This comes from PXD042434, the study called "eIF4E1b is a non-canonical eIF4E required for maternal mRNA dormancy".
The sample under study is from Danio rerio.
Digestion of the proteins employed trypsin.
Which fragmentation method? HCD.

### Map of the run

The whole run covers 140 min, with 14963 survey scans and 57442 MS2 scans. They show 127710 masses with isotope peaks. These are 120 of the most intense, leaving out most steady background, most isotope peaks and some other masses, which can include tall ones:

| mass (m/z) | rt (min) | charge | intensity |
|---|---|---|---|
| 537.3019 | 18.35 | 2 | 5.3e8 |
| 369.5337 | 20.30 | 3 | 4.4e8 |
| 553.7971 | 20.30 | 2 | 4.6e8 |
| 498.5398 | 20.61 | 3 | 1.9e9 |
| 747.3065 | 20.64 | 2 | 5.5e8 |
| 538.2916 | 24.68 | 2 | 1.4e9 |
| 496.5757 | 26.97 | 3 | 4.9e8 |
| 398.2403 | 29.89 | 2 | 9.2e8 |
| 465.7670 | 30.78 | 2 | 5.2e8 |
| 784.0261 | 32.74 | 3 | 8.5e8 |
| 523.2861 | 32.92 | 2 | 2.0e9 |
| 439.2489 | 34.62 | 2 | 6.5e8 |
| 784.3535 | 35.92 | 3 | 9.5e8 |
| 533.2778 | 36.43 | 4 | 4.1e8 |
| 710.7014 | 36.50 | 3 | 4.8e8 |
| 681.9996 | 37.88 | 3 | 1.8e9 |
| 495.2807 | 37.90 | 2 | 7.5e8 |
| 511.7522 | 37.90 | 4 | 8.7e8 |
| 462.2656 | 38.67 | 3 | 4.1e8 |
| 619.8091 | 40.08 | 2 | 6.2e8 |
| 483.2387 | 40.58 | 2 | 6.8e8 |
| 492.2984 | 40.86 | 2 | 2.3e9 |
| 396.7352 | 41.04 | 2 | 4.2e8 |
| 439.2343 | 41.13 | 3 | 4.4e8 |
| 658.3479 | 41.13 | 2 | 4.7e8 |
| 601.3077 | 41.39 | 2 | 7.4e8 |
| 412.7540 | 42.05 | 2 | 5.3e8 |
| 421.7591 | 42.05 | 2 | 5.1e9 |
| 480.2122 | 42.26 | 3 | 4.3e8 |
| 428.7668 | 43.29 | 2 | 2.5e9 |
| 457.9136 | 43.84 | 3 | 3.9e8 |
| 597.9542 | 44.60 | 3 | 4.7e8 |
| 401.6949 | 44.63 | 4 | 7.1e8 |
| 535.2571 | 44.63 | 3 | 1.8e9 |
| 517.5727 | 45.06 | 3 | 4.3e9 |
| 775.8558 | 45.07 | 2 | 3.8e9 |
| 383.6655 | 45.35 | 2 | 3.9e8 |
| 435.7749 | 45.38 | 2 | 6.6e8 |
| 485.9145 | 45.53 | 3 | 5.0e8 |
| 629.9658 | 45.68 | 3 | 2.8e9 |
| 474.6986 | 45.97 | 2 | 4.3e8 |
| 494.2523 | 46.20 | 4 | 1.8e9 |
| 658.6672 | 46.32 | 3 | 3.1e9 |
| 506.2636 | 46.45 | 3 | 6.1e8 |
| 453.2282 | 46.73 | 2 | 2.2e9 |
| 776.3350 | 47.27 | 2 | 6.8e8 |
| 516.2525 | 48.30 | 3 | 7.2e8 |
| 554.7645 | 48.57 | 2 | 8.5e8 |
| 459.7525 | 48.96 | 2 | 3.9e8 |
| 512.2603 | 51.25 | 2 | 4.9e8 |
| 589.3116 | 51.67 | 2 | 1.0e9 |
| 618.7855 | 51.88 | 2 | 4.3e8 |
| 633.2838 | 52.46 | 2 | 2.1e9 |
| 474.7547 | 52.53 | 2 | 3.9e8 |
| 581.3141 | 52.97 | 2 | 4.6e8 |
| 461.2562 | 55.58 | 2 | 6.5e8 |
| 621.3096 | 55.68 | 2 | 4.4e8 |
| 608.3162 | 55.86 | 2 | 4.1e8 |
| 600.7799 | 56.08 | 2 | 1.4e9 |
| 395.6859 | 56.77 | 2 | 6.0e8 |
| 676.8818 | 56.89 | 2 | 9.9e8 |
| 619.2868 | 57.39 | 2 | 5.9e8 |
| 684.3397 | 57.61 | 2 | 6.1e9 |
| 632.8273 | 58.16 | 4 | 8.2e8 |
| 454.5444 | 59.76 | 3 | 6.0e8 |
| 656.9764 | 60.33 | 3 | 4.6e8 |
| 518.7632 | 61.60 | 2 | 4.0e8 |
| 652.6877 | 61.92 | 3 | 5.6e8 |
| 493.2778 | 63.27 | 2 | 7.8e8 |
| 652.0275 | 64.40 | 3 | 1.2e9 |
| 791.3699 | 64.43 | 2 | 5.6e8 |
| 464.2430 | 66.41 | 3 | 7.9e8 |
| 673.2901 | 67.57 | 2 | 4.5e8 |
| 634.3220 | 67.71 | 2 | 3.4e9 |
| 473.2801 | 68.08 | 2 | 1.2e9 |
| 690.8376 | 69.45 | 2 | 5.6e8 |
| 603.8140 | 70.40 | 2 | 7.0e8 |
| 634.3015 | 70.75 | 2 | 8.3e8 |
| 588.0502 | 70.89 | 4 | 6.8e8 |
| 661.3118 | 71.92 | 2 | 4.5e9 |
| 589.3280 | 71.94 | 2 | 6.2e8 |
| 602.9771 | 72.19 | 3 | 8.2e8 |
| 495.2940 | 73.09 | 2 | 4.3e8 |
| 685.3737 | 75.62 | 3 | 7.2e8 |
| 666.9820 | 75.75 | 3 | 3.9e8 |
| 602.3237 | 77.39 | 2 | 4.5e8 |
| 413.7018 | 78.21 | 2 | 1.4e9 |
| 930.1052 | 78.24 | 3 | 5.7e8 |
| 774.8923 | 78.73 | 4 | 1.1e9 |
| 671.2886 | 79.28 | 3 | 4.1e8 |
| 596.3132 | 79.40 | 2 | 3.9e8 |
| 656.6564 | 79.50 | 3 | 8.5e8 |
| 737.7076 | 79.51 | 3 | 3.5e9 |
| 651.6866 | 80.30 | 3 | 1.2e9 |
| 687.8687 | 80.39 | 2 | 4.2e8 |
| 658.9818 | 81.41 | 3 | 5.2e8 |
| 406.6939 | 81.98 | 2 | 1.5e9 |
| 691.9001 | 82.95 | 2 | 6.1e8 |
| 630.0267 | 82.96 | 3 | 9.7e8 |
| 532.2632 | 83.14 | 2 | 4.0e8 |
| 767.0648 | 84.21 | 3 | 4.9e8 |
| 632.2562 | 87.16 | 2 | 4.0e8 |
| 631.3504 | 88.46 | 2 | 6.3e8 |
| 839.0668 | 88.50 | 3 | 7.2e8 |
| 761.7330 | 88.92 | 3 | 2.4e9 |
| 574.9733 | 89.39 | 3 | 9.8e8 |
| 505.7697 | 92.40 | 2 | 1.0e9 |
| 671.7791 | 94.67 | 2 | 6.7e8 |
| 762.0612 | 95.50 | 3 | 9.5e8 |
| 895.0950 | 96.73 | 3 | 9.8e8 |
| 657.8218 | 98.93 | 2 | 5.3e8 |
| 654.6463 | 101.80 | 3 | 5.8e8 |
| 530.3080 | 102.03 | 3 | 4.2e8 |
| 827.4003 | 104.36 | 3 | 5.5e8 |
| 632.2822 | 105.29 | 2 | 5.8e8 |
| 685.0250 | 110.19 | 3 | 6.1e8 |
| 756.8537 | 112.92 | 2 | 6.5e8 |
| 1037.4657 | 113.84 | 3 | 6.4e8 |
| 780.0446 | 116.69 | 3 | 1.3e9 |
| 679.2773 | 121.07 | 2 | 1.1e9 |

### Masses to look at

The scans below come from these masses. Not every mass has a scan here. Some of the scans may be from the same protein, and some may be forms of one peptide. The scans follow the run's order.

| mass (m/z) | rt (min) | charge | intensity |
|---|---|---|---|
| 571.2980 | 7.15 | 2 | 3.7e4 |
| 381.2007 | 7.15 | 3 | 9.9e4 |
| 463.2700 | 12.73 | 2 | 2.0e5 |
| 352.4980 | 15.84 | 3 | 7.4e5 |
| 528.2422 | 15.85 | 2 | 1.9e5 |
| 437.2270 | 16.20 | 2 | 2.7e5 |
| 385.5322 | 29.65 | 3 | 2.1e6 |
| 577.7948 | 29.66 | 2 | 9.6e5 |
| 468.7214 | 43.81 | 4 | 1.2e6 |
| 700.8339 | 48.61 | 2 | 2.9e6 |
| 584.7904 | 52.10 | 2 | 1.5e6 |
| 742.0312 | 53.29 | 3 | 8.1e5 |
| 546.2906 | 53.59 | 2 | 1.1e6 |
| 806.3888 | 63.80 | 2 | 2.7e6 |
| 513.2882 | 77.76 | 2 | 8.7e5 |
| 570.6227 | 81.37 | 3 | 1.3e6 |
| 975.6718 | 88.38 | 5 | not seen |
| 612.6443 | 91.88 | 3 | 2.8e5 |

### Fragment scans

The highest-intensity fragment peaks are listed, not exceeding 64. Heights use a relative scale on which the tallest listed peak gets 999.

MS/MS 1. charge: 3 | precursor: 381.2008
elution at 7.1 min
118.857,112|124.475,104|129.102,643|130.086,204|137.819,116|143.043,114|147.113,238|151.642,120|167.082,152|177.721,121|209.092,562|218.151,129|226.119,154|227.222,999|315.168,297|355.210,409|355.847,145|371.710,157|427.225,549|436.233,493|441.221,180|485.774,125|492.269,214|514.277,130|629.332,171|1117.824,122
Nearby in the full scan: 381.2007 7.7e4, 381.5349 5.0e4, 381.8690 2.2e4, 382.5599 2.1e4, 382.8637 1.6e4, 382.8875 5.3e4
Possible identities: {"NGVELHHHAK": 0.99}
Protein: Protoporphyrinogen oxidase (ppox, Q32LU4)
Matched peaks:
y1-H2O: 129.102
y7-H2O^2: 427.225
y7^2: 436.233
y3: 355.210
y5^2: 315.168
y1: 147.113
y4: 492.269
y1-NH3: 130.086
y5: 629.332
y6^2: 371.710
y9^2: 514.277
y2: 218.151

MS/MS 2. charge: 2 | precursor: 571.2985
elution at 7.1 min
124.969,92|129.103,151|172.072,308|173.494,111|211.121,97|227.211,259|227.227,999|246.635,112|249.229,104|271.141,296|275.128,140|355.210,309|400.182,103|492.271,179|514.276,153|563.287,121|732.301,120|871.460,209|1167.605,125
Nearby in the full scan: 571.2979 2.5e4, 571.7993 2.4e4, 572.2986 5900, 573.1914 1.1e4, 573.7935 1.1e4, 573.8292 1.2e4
Same neutral mass as scan 1, in a different charge state and at about the same time. Recurring here: that scan's y3, y4 and y9^2.
Possible identities: {"NGVELHHHAK": 0.99}
Protein: Protoporphyrinogen oxidase (ppox, Q32LU4)
Matched peaks:
y3: 355.210
b2: 172.072
b3: 271.141
y7: 871.460
y4: 492.271
y9^2: 514.276
y1-H2O: 129.103
b4: 400.182

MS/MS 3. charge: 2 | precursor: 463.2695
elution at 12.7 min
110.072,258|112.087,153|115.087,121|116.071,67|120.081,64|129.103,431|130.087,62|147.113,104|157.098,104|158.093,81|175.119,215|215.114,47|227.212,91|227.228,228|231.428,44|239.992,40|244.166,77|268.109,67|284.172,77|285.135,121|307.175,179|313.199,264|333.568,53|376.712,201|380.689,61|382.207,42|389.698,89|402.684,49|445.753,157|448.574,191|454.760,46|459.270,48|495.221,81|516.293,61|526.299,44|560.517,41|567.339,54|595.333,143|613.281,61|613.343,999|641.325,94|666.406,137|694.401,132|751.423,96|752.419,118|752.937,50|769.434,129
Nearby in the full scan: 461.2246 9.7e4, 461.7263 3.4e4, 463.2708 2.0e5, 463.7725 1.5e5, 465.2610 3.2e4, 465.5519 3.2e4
Possible identities: {"GVRPGGAVGR": 0.99}
Protein: Protoporphyrinogen oxidase (ppox, Q32LU4)
Matched peaks:
y7: 613.343
a2: 129.103
b3: 313.199
y1: 175.119
y8-NH3^2: 376.712
y7^2: 307.175
Imm-R-NH3: 112.087
b7: 595.333
a8: 666.406
b8: 694.401
y8-NH3: 752.419
b2: 157.098
b9: 751.423
y1-NH3: 158.093
y6: 516.293
a7: 567.339
y5: 459.270
y2-NH3: 215.114
precursor-NH3^2: 454.760
internal-PGGAV: 382.207

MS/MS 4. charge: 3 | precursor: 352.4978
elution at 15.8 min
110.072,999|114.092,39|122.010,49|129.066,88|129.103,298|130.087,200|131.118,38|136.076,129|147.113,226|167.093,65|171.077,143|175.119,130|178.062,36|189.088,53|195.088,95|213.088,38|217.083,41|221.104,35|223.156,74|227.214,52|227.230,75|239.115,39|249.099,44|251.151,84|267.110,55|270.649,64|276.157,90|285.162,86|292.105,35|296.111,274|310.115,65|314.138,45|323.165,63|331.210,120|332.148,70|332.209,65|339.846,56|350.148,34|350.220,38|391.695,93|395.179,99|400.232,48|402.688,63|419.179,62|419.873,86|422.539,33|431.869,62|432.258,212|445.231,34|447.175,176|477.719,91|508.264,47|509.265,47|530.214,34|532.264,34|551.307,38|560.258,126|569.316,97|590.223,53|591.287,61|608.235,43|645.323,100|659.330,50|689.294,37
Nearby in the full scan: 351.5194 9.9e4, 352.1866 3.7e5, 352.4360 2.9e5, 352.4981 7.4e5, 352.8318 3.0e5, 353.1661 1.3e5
Possible identities: {"TDGHHIVC[+45.9877]K": 0.90}
Protein: Lactamase, beta (lactb, Q503N1)
Matched peaks:
Imm-H: 110.072
y1-H2O: 129.103
y2: 296.111
y1: 147.113
y1-NH3: 130.087
internal-DGHH: 447.175
y5: 645.323
y3: 395.179
y6^2: 391.695
y8^2: 477.719
internal-GHH: 332.148
internal-DGH: 310.115
y5^2: 323.165
a2: 189.088
y4: 508.264
b2: 217.083
internal-HIV: 350.220
b5-H2O: 530.214
internal-GHHI: 445.231

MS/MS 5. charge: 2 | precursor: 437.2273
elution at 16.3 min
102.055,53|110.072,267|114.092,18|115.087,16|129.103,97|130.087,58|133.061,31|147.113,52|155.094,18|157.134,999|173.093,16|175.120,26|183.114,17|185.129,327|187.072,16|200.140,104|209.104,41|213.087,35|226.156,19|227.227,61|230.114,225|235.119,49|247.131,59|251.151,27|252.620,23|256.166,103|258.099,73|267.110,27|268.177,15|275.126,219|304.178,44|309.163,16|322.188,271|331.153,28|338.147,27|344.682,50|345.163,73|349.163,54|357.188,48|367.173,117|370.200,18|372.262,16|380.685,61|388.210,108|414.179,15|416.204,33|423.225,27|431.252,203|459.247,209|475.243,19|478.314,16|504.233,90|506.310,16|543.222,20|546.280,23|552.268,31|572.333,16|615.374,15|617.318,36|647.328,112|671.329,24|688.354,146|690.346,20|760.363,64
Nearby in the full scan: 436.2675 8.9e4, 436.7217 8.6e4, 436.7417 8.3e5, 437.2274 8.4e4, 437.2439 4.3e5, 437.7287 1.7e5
Possible identities: {"IAHEFEK": 0.98}
Protein: Lactamase, beta (lactb, Q503N1)
Matched peaks:
a2: 157.134
b2: 185.129
b3: 322.188
Imm-H: 110.072
y1-H2O: 129.103
y5^2: 345.163
y6: 760.363
y6^2: 380.685
y1-NH3: 130.087
Imm-E: 102.055
y1: 147.113
b3-H2O: 304.178
internal-AH: 209.104
y4: 552.268
internal-AHE: 338.147
internal-HE: 267.110
y3: 423.225
internal-HEFE: 543.222
internal-HEF: 414.179

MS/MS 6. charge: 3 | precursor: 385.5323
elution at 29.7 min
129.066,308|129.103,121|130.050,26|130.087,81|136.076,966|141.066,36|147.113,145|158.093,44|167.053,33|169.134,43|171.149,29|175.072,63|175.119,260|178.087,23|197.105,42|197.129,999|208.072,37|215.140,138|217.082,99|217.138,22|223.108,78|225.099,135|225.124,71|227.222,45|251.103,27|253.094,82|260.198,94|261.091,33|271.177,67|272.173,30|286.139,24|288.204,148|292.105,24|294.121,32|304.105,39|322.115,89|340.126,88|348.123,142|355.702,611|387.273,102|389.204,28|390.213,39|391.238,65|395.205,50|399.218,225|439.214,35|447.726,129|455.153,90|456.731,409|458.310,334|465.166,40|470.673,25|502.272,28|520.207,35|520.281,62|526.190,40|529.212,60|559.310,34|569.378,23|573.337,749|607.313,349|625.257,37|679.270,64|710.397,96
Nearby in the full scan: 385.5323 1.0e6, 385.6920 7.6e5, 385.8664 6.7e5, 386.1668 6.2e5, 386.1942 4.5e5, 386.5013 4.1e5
Possible identities: {"EIDSHDAVIR": 0.95}
Protein: Beta-galactoside alpha-2,6-sialyltransferase 1 (st6gal1, F1QMH5)
Matched peaks:
y5: 573.337
y6^2: 355.702
y8^2: 456.731
y4: 458.310
y1: 175.119
y7^2: 399.218
y2: 288.204
a2: 215.140
internal-SH: 225.099
y8-H2O^2: 447.726
y3: 387.273
y6: 710.397
internal-DSHD: 455.153
internal-DSH-H2O: 322.115
internal-DSH: 340.126
internal-HD: 253.094
b2-H2O: 225.124
y2-NH3: 271.177
b6-H2O: 679.270
y1-NH3: 158.093
internal-SH-CO: 197.105
y7-H2O^2: 390.213
internal-DAV: 286.139

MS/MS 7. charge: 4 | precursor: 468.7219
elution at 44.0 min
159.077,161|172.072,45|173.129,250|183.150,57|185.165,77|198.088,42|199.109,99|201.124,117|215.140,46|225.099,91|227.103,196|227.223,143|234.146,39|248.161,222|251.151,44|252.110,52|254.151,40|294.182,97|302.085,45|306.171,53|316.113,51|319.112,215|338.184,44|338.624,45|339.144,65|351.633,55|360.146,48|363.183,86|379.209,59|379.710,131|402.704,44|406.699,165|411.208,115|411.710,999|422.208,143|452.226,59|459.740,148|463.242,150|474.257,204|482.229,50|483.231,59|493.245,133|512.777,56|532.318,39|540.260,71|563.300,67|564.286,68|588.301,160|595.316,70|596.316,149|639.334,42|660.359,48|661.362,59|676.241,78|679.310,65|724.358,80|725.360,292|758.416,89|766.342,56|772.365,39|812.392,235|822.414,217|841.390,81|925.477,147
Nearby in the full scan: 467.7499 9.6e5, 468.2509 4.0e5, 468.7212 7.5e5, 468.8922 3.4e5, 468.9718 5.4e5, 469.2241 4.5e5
Possible identities: unknown
Several fragments fit a peptide of similar m/z: ASLHMVSDAAGSMK [z=3] - b2 159.077, y4 422.208, y5 493.245, b5 540.260, y7 679.310, y8 766.342, b8 841.390

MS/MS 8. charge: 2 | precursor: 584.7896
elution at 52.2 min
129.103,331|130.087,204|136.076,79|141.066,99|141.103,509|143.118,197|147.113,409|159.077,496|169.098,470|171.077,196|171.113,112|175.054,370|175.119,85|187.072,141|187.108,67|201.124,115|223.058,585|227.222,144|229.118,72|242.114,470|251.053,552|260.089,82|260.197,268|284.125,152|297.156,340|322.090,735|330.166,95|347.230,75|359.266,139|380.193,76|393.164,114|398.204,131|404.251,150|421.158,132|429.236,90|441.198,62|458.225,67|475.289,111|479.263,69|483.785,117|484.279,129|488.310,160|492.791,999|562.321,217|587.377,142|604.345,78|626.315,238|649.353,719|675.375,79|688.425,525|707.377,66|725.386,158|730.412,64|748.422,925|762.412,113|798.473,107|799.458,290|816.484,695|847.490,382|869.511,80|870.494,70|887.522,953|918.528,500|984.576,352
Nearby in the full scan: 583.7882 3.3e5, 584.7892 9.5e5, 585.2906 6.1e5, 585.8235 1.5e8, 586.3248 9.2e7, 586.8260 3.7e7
Possible identities: {"TC[+45.9877]AVVSSAGSLK": 0.90}
Protein: Beta-galactoside alpha-2,6-sialyltransferase 1 (st6gal1, F1QMH5)
Matched peaks:
y8: 748.422
b3: 322.090
y7: 649.353
a2: 223.058
b2: 251.053
y10: 918.528
y1: 147.113
y9: 847.490
y1-H2O: 129.103
y2: 260.197
y6: 562.321
y1-NH3: 130.087
y4: 404.251
b4: 421.158
a4: 393.164
y5: 475.289
y3: 347.230
y8-H2O: 730.412

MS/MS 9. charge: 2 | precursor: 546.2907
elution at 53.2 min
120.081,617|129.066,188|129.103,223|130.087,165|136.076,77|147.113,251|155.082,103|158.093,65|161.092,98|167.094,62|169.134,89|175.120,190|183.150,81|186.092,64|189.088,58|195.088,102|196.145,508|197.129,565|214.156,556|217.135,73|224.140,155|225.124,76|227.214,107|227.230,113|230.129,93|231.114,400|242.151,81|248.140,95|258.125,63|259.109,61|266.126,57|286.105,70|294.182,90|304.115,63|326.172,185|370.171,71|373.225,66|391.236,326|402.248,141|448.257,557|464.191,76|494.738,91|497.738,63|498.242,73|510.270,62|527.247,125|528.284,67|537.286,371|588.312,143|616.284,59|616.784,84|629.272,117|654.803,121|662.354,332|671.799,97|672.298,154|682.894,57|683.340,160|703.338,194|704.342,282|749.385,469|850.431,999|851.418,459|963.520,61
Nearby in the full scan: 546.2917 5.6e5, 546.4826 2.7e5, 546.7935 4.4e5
Possible identities: {"QITSDVGPFK": 0.99}
Protein: Beta-galactoside alpha-2,6-sialyltransferase 1 (st6gal1, F1QMH5)
Matched peaks:
y8: 850.431
Imm-F: 120.081
y4: 448.257
a2: 214.156
y7: 749.385
precursor-H2O^2: 537.286
y6: 662.354
y3: 391.236
y1: 147.113
y1-H2O: 129.103
b3-NH3: 326.172
y1-NH3: 130.087
b7-H2O: 683.340
b2-H2O: 224.140
b5-H2O: 527.247
internal-GP: 155.082
internal-TS-CO: 161.092
y2: 294.182
b2: 242.151
b2-NH3: 225.124
internal-TSD-H2O: 286.105
y3-H2O: 373.225
internal-TSD: 304.115
y9: 963.520
internal-TS: 189.088

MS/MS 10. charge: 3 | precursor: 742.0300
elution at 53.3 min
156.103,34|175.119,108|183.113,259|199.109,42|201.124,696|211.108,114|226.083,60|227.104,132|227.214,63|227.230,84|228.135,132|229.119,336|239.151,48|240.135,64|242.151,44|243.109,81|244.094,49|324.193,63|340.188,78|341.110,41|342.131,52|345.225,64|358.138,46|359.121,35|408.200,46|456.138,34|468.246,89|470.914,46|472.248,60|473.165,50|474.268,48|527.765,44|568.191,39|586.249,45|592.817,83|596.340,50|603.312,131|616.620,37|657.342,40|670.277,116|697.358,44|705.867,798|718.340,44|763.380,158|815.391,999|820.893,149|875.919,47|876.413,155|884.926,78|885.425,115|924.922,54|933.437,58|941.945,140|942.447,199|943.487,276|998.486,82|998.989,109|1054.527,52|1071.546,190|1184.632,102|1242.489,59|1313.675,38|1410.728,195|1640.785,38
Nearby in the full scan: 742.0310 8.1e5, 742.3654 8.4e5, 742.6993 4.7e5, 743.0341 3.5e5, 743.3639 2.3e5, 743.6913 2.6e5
Possible identities: {"EVLNQDDPELQKPDEEAVR": 0.99}
Protein: SNW domain-containing protein 1 (snw1, Q6DRP3)
Matched peaks:
y7: 815.391
y12^2: 705.867
a2: 201.124
b2: 229.119
y8: 943.487
y16^2 M+1: 942.447
y12: 1410.728
y9: 1071.546
y13^2: 763.380
y15-NH3^2: 876.413
y14^2: 820.893
y16^2: 941.945
internal-PE: 227.104
internal-LN: 228.135
y5: 603.312
y15^2 M+1: 885.425
b2-H2O: 211.108
y17^2 M+1: 998.989
y1: 175.119
y10: 1184.632
internal-PELQ: 468.246
y10^2: 592.817
y17^2: 998.486
internal-NQ: 243.109
internal-PEL: 340.188
y15^2: 884.926
y3: 345.225
b3-H2O: 324.193
y8^2: 472.248
y16-NH3^2: 933.437
y9-NH3: 1054.527
internal-DPE: 342.131
internal-NQDD: 473.165
internal-PELQK: 596.340
internal-QD: 244.094
y4: 474.268
b15^2: 875.919
internal-NQD: 358.138
y7^2: 408.200
y6: 718.340
y12-NH3^2: 697.358
internal-LQ: 242.151
y9-NH3^2: 527.765
internal-PE-CO: 199.109
y11^2: 657.342
y14: 1640.785
y11: 1313.675
internal-QDD: 359.121

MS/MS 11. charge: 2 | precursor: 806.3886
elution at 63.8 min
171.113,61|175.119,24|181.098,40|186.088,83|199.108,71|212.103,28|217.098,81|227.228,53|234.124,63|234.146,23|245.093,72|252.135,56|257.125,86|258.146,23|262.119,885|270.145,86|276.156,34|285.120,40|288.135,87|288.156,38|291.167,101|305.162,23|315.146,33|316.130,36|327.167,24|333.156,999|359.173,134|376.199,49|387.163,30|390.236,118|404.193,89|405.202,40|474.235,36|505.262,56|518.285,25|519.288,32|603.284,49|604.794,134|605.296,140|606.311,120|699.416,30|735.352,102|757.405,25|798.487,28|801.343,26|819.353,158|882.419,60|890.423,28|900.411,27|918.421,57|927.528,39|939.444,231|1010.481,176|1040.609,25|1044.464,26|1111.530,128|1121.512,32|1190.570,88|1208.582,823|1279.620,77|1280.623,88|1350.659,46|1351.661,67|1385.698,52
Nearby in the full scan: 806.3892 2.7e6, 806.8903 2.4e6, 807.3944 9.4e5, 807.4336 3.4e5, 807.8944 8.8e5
Possible identities: {"FNAAPTAGFETDVGSK": 0.99}
Protein: Beta-galactoside alpha-2,6-sialyltransferase 1 (st6gal1, F1QMH5)
Matched peaks:
b3: 333.156
b2: 262.119
y12: 1208.582
y9: 939.444
y10: 1010.481
y12^2 M+1: 605.296
y12^2: 604.794
y11: 1111.530
y6: 606.311
y4: 390.236
y7: 735.352
y3: 291.167
b4: 404.193
y12-H2O: 1190.570
y13 M+1: 1280.623
internal-NAA: 257.125
internal-APT: 270.145
internal-NA: 186.088
y13: 1279.620
b2-NH3: 245.093
internal-PT: 199.108
y14 M+1: 1351.661
a2: 234.124
internal-PT-CO: 171.113
y8: 882.419
y5: 505.262
internal-APT-H2O: 252.135
a4: 376.199
y14: 1350.659
internal-PT-H2O: 181.098
b3-NH3: 316.130
internal-PTAGF: 474.235
b3-H2O: 315.146
b4-NH3: 387.163
internal-PTAG: 327.167
a3: 305.162
y2: 234.146

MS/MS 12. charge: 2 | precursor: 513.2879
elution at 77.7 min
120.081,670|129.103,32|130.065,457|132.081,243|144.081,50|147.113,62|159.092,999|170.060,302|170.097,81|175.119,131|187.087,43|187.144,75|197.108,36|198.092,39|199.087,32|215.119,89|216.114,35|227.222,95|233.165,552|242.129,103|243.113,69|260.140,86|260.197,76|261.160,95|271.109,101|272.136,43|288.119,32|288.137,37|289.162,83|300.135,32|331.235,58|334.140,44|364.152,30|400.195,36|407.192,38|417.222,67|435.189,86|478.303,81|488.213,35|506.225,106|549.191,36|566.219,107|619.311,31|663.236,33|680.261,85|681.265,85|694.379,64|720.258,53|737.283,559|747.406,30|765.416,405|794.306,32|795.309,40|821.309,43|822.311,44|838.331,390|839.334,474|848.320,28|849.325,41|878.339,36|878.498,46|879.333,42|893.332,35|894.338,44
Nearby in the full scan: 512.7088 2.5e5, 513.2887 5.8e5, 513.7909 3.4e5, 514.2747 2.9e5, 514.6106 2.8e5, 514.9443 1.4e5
Possible identities: {"FIATDFALK": 0.99}
Protein: Nardilysin (nrd1a, A0AC58HPQ1)
Matched peaks:
Imm-F: 120.081
a2: 233.165
y7: 765.416
b2: 261.160
internal-ATDF: 435.189
y4: 478.303
y2: 260.197
y6: 694.379
y1: 147.113
y3: 331.235
y8: 878.498
internal-DFA: 334.140
y1-H2O: 129.103
internal-ATD: 288.119
internal-TDF: 364.152
y7-H2O: 747.406

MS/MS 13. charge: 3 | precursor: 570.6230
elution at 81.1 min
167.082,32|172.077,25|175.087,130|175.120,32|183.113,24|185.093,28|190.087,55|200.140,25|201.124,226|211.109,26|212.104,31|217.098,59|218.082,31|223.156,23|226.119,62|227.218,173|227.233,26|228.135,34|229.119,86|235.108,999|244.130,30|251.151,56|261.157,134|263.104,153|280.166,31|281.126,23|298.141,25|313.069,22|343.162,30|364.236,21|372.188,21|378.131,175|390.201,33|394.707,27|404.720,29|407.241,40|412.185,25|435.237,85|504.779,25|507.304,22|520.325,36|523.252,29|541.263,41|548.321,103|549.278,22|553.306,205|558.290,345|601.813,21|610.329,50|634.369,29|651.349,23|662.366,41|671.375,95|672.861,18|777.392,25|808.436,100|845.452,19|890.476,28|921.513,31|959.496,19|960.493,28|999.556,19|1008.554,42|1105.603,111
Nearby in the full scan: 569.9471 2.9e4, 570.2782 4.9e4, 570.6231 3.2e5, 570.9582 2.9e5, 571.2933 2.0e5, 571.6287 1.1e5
Possible identities: {"DFDLNPSLHLPAENK": 0.99}
Protein: Nardilysin (nrd1a, A0AC58HPQ1)
Matched peaks:
a2: 235.108
y5: 558.290
internal-SL: 201.124
y10^2: 553.306
b3: 378.131
b2: 263.104
y2: 261.157
y10: 1105.603
internal-PSLHL: 548.321
y7: 808.436
y6: 671.375
internal-DL: 229.119
internal-PSLH: 435.237
internal-LH: 251.151
y11^2: 610.329
y9: 1008.554
y5-NH3: 541.263
internal-LN: 228.135
y3: 390.201
internal-PS-H2O: 167.082
internal-NP: 212.104
y8: 921.513
internal-DLN: 343.162
y2-NH3: 244.130
y7^2: 404.720
internal-PS: 185.093
y9^2: 504.779
internal-PAEN: 412.185
internal-PAE: 298.141
internal-LN-CO: 200.140
internal-SL-H2O: 183.113
internal-LH-CO: 223.156
y11-NH3^2: 601.813
internal-LHL: 364.236
y3-H2O: 372.188

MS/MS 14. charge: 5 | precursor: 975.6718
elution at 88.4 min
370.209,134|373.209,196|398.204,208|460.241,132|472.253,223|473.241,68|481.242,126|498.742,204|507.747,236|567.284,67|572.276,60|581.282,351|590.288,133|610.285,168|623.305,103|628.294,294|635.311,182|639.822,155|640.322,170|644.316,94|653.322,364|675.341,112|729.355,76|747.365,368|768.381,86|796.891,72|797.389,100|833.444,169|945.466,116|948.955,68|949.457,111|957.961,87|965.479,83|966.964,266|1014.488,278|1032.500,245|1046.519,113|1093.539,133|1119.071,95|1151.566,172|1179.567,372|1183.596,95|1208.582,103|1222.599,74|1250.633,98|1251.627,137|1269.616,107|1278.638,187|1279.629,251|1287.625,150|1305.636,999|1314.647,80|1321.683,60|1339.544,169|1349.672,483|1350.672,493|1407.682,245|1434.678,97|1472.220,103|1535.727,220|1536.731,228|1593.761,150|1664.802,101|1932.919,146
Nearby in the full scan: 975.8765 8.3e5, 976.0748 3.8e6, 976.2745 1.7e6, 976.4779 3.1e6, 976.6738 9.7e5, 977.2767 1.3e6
Possible identities: unknown

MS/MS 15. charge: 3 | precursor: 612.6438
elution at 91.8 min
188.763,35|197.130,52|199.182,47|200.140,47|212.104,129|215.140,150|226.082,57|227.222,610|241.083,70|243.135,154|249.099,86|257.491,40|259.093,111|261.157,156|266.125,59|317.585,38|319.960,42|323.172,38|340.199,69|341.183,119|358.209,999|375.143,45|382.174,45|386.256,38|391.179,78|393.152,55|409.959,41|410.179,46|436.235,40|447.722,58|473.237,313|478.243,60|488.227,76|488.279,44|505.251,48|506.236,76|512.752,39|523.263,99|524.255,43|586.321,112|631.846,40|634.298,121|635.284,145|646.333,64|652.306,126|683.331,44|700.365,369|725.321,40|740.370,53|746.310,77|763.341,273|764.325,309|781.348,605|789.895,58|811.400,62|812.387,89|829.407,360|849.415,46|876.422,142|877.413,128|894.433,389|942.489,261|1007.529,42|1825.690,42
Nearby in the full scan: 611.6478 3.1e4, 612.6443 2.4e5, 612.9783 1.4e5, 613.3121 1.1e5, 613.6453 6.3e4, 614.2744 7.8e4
Possible identities: {"QHGSIEEILENIDPNK": 0.99}
Protein: Flap endonuclease 1 (fen1, Q6TNU4)
Matched peaks:
y3: 358.209
b7: 781.348
b8: 894.433
y6: 700.365
y7: 829.407
y4: 473.237
b7-NH3: 764.325
b7-H2O: 763.341
y8: 942.489
y2: 261.157
internal-IE: 243.135
internal-IE-CO: 215.140
b6-NH3: 635.284
b8-H2O: 876.422
internal-PN: 212.104
b8-NH3: 877.413
b6: 652.306
b6-H2O: 634.298
y3-NH3: 341.183
y5: 586.321
internal-EE: 259.093
b5: 523.263
y7-NH3: 812.387
b2-NH3: 249.099
b7^2: 391.179
b5-NH3: 506.236
internal-EE-H2O: 241.083
y3-H2O: 340.199
y7-H2O: 811.400
b2: 266.125
b8^2: 447.722
b4-NH3: 393.152
b5-H2O: 505.251
b4: 410.179
b7-H2O^2: 382.174
y6-NH3: 683.331

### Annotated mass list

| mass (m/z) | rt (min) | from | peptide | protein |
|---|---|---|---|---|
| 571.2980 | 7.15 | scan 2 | NGVELHHHAK | ppox |
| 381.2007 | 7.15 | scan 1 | NGVELHHHAK | ppox |
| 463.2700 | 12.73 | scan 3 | GVRPGGAVGR | ppox |
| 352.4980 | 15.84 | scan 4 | TDGHHIVC[+45.9877]K | lactb |
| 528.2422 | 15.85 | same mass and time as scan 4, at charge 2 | TDGHHIVC[+45.9877]K | lactb |
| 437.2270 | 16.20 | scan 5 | IAHEFEK | lactb |
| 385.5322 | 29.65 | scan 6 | EIDSHDAVIR | st6gal1 |
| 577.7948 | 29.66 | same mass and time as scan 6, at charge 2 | EIDSHDAVIR | st6gal1 |
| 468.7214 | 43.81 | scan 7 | unassigned | - |
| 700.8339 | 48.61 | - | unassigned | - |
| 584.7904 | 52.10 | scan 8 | TC[+45.9877]AVVSSAGSLK | st6gal1 |
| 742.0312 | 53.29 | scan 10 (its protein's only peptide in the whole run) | EVLNQDDPELQKPDEEAVR | snw1 (rests on one peptide) |
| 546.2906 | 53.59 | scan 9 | QITSDVGPFK | st6gal1 |
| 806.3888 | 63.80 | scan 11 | FNAAPTAGFETDVGSK | st6gal1 |
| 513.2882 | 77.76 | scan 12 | FIATDFALK | nrd1a |
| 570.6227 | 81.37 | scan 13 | DFDLNPSLHLPAENK | nrd1a |
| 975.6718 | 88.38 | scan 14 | unassigned | - |
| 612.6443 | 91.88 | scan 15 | QHGSIEEILENIDPNK | fen1 |

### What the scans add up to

- Scans 1, 2 and 3: 2 peptides of Protoporphyrinogen oxidase (ppox, Q32LU4). These scans cover residues 60-69 and 249-258 of its 477 residues.
- Scans 4 and 5: 2 peptides of Lactamase, beta (lactb, Q503N1). These scans cover residues 92-100 and 520-526 of its 536 residues.
- Scans 6, 8, 9 and 11: 4 peptides of Beta-galactoside alpha-2,6-sialyltransferase 1 (st6gal1, F1QMH5). These scans cover residues 253-274 and 281-306 of its 495 residues.
- Scans 12 and 13: 2 peptides of Nardilysin (nrd1a, A0AC58HPQ1). These scans cover residues 582-605 of its 1091 residues.